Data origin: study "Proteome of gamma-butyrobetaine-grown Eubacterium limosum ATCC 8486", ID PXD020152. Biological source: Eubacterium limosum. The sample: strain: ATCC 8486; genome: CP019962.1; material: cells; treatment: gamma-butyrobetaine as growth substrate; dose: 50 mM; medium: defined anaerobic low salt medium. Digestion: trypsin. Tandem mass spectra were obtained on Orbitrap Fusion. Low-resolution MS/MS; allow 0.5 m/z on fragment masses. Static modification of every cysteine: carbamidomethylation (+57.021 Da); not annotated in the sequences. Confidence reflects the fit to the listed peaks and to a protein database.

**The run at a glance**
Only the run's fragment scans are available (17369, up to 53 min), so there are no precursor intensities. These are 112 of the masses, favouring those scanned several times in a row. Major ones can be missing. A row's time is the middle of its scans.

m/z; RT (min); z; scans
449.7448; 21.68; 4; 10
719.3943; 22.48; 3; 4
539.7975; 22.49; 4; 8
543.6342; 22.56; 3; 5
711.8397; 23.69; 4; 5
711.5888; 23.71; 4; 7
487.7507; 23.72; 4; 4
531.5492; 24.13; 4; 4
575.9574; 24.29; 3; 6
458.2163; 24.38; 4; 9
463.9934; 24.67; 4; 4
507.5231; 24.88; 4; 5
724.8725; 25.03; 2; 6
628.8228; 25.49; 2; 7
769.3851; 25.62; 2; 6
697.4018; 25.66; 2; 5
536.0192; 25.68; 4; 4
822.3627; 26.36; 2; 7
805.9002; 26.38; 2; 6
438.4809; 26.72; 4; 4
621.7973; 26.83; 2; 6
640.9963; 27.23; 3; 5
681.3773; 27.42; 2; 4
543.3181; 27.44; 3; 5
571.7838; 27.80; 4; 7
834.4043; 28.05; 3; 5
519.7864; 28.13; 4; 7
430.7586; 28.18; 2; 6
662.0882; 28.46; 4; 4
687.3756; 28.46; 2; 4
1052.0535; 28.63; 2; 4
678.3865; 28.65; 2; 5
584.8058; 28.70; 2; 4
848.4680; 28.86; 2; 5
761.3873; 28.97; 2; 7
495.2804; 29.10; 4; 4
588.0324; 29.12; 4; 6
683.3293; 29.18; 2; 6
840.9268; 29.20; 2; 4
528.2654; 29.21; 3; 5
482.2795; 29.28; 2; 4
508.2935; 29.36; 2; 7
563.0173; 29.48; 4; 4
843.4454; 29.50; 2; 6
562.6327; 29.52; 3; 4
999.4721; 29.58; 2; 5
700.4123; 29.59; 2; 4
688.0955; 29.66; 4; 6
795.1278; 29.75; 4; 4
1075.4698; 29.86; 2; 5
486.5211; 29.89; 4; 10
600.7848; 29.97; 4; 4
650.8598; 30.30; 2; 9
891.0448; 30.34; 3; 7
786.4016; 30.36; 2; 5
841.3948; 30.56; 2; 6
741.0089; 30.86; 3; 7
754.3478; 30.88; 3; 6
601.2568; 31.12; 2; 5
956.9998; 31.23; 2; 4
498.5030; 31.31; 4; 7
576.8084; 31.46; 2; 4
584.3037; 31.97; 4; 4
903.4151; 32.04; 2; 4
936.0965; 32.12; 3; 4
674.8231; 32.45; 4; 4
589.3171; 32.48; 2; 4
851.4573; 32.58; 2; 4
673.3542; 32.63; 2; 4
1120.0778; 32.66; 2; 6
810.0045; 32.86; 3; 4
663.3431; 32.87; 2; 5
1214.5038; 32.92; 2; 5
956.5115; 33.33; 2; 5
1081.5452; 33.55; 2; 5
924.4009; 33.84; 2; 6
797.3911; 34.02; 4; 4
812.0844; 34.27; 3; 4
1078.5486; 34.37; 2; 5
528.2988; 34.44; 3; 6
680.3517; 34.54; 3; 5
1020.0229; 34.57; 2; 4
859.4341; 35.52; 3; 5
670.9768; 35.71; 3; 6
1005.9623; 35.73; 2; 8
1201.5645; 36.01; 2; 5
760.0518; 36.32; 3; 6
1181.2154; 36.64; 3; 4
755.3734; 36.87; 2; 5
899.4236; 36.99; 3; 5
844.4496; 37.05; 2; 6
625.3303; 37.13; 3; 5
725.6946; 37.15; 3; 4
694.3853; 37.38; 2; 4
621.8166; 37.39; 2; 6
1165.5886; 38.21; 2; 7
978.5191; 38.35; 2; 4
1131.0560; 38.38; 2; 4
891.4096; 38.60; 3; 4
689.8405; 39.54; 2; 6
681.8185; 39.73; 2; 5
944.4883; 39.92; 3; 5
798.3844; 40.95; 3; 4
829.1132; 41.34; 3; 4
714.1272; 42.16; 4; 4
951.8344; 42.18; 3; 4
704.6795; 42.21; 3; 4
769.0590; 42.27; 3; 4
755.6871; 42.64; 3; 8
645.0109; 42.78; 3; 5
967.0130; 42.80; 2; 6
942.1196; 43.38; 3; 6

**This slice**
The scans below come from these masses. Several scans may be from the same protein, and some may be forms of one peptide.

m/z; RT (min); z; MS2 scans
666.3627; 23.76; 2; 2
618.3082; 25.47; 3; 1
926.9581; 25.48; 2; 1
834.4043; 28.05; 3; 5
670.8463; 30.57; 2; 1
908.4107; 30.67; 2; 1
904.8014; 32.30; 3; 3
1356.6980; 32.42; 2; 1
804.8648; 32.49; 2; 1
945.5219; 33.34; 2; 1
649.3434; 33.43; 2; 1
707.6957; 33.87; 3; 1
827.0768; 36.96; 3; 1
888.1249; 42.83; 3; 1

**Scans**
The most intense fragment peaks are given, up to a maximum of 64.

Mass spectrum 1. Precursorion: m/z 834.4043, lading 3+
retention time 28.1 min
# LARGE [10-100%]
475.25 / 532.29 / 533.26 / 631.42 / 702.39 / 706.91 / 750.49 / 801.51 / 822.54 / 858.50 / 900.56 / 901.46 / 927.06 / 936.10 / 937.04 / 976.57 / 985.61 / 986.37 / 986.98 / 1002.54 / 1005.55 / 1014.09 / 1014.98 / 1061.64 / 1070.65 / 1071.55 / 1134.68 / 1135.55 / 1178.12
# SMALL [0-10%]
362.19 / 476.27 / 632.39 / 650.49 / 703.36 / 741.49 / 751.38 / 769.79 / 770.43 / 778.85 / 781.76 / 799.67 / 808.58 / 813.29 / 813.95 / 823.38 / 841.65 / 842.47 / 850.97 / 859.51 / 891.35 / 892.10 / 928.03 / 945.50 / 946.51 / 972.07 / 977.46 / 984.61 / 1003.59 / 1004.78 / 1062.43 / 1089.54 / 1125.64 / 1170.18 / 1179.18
Ion assignments: y3 (362.19), y4 (475.25), y4 isotope (476.27), y5 (532.29), y5 isotope (533.26), y6 (631.42), y6 isotope (632.39), b13 2+ (650.49), y7 (702.39), y7 isotope (703.36), b14 2+ (706.91), b15 2+ (750.49), b16-H2O 2+ (769.79), b16 2+ (778.85), y8 (801.51), b17-H2O 2+ (813.29), b17 2+ (822.54), b18 2+ (850.97), y9 (858.50), y9 isotope (859.51), y19 2+ (892.10), b19 2+ (900.56), b20-H2O 2+ (927.06), b20 2+ (936.10), y10 (945.50), y10 isotope (946.51), y20 2+ (972.07), b21-H2O 2+ (976.57), y11-H2O (984.61), b21 2+ (985.61), y11 (1002.54), y11 isotope (1003.59), b22 2+ (1014.09), b23-H2O 2+ (1061.64), b23 2+ (1070.65), y12 (1089.54), b24-H2O 2+ (1125.64), b24 2+ (1134.68), b25 2+ (1178.12)
Putative IDs: {"SSDVAVCGHDAAELSGSGVAVGLQSK": "99%"}

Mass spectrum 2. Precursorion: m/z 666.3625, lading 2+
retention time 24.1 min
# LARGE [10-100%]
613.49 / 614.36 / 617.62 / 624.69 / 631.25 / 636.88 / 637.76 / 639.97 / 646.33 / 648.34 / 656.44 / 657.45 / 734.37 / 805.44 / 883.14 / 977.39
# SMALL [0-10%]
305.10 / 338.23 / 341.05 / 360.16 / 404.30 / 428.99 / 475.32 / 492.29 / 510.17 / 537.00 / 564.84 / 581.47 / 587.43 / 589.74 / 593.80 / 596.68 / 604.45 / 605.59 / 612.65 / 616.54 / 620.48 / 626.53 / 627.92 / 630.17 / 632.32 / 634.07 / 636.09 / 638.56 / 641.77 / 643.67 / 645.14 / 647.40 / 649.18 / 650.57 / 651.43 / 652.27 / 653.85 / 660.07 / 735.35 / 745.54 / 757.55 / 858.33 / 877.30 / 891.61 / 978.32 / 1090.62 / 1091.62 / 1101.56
Ion assignments: y3 (305.10), b3-NH3 (338.23), y4 (404.30), y5 (475.32), b5-NH3 (510.17), b6-NH3 (581.47), y7 (647.40), parent-H2O 2+ (657.45), y8 (734.37), y8 isotope (735.35), y9 (805.44), y11 (977.39), y11 isotope (978.32), y12 (1090.62), y12 isotope (1091.62)
Putative IDs: {"QIITAASDGAVASK": "99%"}

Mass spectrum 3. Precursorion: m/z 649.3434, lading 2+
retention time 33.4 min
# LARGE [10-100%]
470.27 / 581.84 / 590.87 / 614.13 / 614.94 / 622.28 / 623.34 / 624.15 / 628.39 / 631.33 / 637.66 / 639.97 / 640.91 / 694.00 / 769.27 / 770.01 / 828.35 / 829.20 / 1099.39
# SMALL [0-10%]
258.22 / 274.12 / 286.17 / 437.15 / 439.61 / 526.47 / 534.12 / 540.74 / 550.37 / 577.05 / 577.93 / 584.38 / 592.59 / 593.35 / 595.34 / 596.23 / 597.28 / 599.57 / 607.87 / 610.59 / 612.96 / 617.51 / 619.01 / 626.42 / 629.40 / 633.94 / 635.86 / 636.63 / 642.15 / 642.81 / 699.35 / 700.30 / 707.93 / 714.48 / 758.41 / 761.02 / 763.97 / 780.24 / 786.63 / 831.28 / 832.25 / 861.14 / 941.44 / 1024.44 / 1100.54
Ion assignments: a3 (258.22), y2 (274.12), b3 (286.17), y3 (437.15), b5 (470.27), y9 2+ (550.37), y4 (584.38), b10 2+ or y10-H2O 2+ (590.87), y5 (699.35), b7 (714.48), y6 (828.35), y7 (941.44), b9 (1024.44), y9 (1099.39), y9 isotope (1100.54)
Putative IDs: {"VVSAIEDFYRV": "99%"}

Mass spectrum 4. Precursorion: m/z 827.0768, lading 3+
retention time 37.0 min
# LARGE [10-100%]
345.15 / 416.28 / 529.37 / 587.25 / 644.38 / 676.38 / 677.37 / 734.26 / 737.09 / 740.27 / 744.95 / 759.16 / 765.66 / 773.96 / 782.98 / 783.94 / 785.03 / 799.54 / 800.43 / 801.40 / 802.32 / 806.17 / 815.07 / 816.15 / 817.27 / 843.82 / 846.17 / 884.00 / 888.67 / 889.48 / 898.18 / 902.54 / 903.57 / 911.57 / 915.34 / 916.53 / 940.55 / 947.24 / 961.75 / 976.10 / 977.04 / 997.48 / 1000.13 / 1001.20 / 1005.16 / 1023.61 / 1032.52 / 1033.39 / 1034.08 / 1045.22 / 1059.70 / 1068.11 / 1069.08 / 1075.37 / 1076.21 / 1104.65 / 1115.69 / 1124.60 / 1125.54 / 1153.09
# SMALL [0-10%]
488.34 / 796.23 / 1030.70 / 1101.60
Ion assignments: y3 (345.15), y4 (416.28), y5 (529.37), b5 (587.25), y6 (676.38), y6 isotope (677.37), y14 2+ (782.98), b17 2+ (902.54), b9 (915.34), b9 isotope (916.53), y18 2+ (947.24), b18 2+ (976.10), b19-H2O 2+ (1023.61), b19 2+ (1032.52), b20 2+ (1068.11), b21-H2O 2+ (1115.69), b21 2+ (1124.60), b22 2+ (1153.09)
Putative IDs: {"LENTETGAVSQLDCDGLFIAIGR": "90%"}

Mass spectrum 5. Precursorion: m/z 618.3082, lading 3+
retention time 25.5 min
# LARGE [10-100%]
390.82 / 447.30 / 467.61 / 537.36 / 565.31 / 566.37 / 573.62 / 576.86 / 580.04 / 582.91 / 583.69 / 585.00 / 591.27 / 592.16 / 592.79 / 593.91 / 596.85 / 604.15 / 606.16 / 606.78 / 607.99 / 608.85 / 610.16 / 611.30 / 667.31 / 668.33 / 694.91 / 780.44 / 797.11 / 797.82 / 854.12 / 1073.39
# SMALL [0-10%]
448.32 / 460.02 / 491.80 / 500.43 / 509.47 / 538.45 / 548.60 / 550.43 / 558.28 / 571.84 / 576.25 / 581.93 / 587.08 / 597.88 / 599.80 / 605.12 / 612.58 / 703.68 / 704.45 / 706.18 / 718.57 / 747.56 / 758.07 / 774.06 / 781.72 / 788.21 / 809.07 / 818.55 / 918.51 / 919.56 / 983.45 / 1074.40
Ion assignments: y8 2+ (390.82), y5 (447.30), y10 2+ (491.80), b10 2+ (537.36), b11-H2O 2+ (585.00), y12 2+ (592.79), b11 2+ (593.91), y6 (610.16), y6 isotope (611.30), y7 (667.31), y7 isotope (668.33), b13-H2O 2+ (694.91), b13 2+ (703.68), b14 2+ (747.56), y8 (780.44), y16 2+ (797.11), b16 2+ (818.55), b10 (1073.39), b10 isotope (1074.40)
Putative IDs: {"FIAAHETTSDLGYSAAAK": "99%"}

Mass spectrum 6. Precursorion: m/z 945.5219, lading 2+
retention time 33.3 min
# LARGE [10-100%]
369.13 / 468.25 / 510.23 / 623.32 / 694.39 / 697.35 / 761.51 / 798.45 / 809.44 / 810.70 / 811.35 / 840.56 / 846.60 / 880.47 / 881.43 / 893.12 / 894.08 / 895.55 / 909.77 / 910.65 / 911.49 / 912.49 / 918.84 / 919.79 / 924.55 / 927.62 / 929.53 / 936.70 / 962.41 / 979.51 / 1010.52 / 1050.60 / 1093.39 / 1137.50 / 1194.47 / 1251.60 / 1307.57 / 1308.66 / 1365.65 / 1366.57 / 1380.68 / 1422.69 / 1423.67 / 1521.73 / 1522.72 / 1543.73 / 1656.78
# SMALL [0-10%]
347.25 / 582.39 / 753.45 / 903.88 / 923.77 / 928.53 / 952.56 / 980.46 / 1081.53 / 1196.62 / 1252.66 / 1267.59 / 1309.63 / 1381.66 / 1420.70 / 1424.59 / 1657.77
Ion assignments: y3 (347.25), b4 (369.13), b5 (468.25), y4 (510.23), b7 (582.39), y5 (623.32), y6 (694.39), b9 (753.45), y16 2+ (761.51), y7 (809.44), b10 (840.56), y18 2+ (846.60), y8 (880.47), y8 isotope (881.43), b11 (911.49), b11 isotope (912.49), parent-H2O 2+ (936.70), y9-NH3 (962.41), y9 (979.51), y9 isotope (980.46), b12 (1010.52), y10 (1050.60), b13 (1081.53), y11 (1137.50), b14 (1196.62), y12 (1251.60), y12 isotope (1252.66), b15 (1267.59), y13 (1308.66), y13 isotope (1309.63), y14 (1365.65), y14 isotope (1366.57), b16 (1380.68), b16 isotope (1381.66), y15 (1422.69), y15 isotope (1423.67), y16 (1521.73), y16 isotope (1522.72), b17 (1543.73), b18 (1656.78), b18 isotope (1657.77)
Putative IDs: {"VVAVVGGGNSAVADALYLSK": "99%"}

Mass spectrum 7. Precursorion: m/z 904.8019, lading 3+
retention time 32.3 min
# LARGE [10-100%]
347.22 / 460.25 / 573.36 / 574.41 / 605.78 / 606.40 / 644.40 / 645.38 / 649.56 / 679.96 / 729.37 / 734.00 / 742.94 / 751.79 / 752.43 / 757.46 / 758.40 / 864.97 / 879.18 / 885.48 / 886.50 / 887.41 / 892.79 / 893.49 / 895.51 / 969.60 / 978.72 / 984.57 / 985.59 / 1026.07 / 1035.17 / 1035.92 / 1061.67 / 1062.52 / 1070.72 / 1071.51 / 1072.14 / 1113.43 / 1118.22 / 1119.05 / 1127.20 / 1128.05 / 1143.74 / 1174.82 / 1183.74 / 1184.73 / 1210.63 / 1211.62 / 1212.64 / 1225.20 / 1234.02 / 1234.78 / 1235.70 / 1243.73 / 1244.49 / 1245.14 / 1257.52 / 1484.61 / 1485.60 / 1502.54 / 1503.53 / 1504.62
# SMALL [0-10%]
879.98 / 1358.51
Ion assignments: y3 (347.22), y4 (460.25), y5 (573.36), y5 isotope (574.41), y11 2+ (605.78), y6 (644.40), y6 isotope (645.38), y12 2+ (649.56), b12 2+ (679.96), b14-H2O 2+ (742.94), b14 2+ (751.79), y7 (757.46), y7 isotope (758.40), b16 2+ (864.97), y17 2+ (879.18), y8 (885.48), y8 isotope (886.50), b18-H2O 2+ (969.60), b18 2+ (978.72), y9 (984.57), y9 isotope (985.59), b19-H2O 2+ (1026.07), b19 2+ (1035.17), b20 2+ (1070.72), b21-H2O 2+ (1118.22), b21 2+ (1127.20), y21 2+ (1143.74), b22 2+ (1183.74), y11 (1210.63), y11 isotope (1211.62), b23-H2O 2+ (1225.20), b23 2+ (1234.02), y23 2+ (1243.73), b11 (1257.52), b12 (1358.51), b14-H2O (1484.61), b14-H2O isotope (1485.60), b14 (1502.54), b14 isotope (1503.53)
Putative IDs: {"IIAEYQTHEGDTGSPEVQIAILTAR": "99%"}

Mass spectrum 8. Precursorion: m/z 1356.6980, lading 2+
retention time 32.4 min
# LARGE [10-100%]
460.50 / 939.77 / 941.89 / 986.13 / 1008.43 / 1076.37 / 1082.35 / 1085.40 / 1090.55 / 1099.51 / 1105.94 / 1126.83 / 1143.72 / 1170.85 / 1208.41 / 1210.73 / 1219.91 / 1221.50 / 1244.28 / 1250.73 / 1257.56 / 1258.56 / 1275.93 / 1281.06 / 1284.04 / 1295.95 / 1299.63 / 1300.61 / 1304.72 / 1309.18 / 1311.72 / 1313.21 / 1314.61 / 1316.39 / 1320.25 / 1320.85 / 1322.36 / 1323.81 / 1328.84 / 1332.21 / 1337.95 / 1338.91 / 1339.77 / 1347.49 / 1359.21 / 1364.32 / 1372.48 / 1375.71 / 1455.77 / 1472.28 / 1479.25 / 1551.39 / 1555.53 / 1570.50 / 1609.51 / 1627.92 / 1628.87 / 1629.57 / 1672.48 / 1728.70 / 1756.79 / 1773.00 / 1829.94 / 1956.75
Same neutral mass as scan 7, in a different charge state and at about the same time. Recurring here: scan 7's b11, y4, y11 and y21 2+.
Ion assignments: y4 (460.50), b9 (1085.40), y21 2+ (1143.72), y22 2+ (1208.41), y11 (1210.73), b11 (1257.56), b11 isotope (1258.56), parent-H2O 2+ (1347.49), y14 (1455.77), y15 (1570.50), y16 (1627.92), y16 isotope (1628.87), b16 (1728.70), y17 (1756.79)
Putative IDs: {"IIAEYQTHEGDTGSPEVQIAILTAR": "90%"}

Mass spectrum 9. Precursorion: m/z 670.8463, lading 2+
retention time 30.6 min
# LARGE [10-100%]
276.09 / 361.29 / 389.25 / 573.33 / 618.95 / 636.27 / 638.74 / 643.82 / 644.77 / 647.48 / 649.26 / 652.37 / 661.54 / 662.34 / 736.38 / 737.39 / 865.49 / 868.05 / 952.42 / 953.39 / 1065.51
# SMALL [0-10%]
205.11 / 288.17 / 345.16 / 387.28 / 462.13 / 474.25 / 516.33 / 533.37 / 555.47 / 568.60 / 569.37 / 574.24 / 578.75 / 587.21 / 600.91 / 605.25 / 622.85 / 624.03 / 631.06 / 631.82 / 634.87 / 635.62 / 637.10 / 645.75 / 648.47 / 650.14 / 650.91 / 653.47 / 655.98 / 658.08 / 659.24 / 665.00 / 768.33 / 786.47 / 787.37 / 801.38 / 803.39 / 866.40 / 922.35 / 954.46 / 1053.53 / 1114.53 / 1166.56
Ion assignments: b2 (205.11), b3 (276.09), y2 (288.17), a4 (361.29), y3 (387.28), b4 (389.25), y4 (516.33), y9 2+ (533.37), y5 (573.33), y5 isotope (574.24), b6-H2O (587.21), b6 (605.25), parent-H2O 2+ (661.54), y6 (736.38), y6 isotope (737.39), b7 (768.33), y7 (865.49), y7 isotope (866.40), y8 (952.42), y8 isotope (953.39), b10 (1053.53), y9 (1065.51), b11 (1166.56)
Putative IDs: {"FGAISEYGEVIR": "99%"}

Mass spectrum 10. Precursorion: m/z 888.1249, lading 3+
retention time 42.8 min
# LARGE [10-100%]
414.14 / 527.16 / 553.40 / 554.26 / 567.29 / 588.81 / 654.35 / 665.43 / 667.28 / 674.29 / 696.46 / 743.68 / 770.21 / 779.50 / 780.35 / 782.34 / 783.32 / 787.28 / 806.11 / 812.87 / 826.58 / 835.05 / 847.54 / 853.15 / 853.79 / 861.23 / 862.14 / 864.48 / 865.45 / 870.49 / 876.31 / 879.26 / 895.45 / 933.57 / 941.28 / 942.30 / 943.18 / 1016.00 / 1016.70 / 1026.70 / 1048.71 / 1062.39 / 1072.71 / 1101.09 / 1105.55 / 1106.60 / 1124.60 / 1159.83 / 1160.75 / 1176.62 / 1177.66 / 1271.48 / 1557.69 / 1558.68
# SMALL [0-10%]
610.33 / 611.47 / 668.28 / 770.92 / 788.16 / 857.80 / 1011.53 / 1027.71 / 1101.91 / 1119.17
Ion assignments: y9 2+ (553.40), y4 (554.26), b5 (567.29), y10 2+ (588.81), b6 (654.35), y5 (667.28), y12 2+ (696.46), b14 2+ (779.50), y6 (782.34), y6 isotope (783.32), y14 2+ (826.58), b8-H2O (864.48), y7 (895.45), b17 2+ (941.28), b9 (1011.53), y18 2+ (1048.71), y9 (1105.55), y9 isotope (1106.60), b10 (1124.60), y10 (1176.62), y10 isotope (1177.66), b11 (1271.48), b14 (1557.69), b14 isotope (1558.68)
Putative IDs: {"DLPQLSN(deam)LELFSQAPLIDLDTYR": "95%"}

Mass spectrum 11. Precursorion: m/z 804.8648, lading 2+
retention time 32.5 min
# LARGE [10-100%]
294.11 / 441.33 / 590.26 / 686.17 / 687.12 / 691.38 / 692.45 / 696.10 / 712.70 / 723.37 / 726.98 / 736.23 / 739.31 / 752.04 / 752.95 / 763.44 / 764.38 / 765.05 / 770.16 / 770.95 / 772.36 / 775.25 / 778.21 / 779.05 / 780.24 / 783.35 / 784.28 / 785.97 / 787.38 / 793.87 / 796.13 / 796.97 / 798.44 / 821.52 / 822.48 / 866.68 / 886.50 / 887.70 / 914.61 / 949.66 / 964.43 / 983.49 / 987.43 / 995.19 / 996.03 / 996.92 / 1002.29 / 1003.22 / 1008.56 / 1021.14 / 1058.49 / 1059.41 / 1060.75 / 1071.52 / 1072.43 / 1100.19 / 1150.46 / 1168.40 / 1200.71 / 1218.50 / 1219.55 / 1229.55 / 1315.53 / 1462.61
Ion assignments: y2 (294.11), y3 (441.33), y11 2+ (691.38), b7 (723.37), y12 2+ (726.98), parent-H2O 2+ (796.13), y7 (886.50), y8 (987.43), y9 (1058.49), y9 isotope (1059.41), b11-H2O (1150.46), b11 (1168.40), y10 (1218.50), y10 isotope (1219.55), b12 (1315.53), b13 (1462.61)
Putative IDs: {"GVAYCATCDGLFFK": "99%"}

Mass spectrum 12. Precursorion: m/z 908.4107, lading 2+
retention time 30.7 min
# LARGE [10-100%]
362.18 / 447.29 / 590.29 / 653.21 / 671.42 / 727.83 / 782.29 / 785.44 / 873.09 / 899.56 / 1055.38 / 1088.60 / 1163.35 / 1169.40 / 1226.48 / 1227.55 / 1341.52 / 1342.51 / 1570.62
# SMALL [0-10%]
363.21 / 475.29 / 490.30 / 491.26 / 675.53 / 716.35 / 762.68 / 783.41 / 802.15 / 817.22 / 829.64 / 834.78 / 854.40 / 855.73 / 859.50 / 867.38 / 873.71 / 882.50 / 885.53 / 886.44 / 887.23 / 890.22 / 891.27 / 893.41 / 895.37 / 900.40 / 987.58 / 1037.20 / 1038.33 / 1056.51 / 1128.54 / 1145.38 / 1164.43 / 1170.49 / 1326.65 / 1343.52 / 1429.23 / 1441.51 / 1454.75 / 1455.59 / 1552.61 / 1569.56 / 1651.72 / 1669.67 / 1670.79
Ion assignments: nothing assigned
Putative IDs: none found

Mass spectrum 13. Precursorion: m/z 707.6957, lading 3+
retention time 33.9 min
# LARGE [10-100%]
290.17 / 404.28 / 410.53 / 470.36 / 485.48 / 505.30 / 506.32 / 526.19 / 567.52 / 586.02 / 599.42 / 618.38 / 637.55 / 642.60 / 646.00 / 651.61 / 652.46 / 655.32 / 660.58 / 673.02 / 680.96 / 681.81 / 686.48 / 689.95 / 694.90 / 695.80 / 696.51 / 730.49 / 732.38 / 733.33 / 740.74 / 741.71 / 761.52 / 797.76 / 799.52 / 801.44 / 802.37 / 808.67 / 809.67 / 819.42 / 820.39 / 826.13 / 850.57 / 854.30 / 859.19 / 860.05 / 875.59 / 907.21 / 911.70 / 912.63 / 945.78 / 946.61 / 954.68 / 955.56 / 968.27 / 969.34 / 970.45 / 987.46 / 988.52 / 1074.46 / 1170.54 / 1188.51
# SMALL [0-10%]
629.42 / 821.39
Ion assignments: nothing assigned
Putative IDs: none found

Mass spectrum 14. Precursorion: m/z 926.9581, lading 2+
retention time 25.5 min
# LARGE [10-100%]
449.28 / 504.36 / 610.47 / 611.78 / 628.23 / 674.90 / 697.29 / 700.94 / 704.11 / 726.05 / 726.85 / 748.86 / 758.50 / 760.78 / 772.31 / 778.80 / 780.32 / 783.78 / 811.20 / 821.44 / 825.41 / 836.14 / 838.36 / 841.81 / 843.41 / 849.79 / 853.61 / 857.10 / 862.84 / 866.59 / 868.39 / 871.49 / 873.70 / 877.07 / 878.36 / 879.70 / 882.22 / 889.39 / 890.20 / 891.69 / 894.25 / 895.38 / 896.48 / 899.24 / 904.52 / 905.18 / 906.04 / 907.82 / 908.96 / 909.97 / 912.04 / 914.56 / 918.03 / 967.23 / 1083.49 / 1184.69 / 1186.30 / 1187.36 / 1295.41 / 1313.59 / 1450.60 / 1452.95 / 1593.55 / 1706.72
The same neutral mass as scan 5, in a different charge state and at about the same time. Shared peaks include that scan's b13 2+, y6 and y8.
Ion assignments: y6 (610.47), b13 2+ (704.11), y14 2+ (726.05), y8 (780.32), a8 (843.41), b8-H2O or y17 2+ (853.61), b8 (871.49), parent-H2O 2+ (918.03), y11 (1083.49), y12 (1184.69), y13 (1313.59), y14 (1450.60), b17 (1706.72)
Putative IDs: {"FIAAHETTSDLGYSAAAK": "99%"}

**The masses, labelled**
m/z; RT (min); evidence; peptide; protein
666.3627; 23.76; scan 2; QIITAASDGAVASK; trxB
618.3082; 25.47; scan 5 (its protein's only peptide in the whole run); FIAAHETTSDLGYSAAAK; fabH (rests on one peptide)
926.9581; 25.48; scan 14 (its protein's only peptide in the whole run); FIAAHETTSDLGYSAAAK; fabH (rests on one peptide)
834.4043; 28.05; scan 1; SSDVAVCGHDAAELSGSGVAVGLQSK; pduD
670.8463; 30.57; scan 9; FGAISEYGEVIR; trxB
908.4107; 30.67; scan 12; unlabelled; -
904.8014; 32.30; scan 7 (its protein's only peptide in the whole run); IIAEYQTHEGDTGSPEVQIAILTAR; rpsO (rests on one peptide)
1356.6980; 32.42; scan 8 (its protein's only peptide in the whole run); IIAEYQTHEGDTGSPEVQIAILTAR; rpsO (rests on one peptide)
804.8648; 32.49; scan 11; GVAYCATCDGLFFK; trxB
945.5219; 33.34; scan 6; VVAVVGGGNSAVADALYLSK; trxB
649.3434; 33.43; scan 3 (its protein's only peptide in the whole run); VVSAIEDFYRV; dTDP-4-amino-4,6-dideoxy-D-glucose transaminase (A0AAC9QUS7) (rests on one peptide)
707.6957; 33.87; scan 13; unlabelled; -
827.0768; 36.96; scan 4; LENTETGAVSQLDCDGLFIAIGR; trxB
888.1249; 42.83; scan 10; DLPQLSN(deam)LELFSQAPLIDLDTYR; pduD

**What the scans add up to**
- Scans 1 and 10: 2 peptides of Propanediol dehydratase (pduD, A0A0U3G516). These scans cover residues 108-133 and 142-164 of its 223 residues.
- Scans 2, 4, 6, 9 and 11: 5 peptides of Thioredoxin reductase (trxB, A0ABT5UU84). These scans cover residues 73-84, 129-142, 145-164, 216-238 and 283-296 of its 404 residues.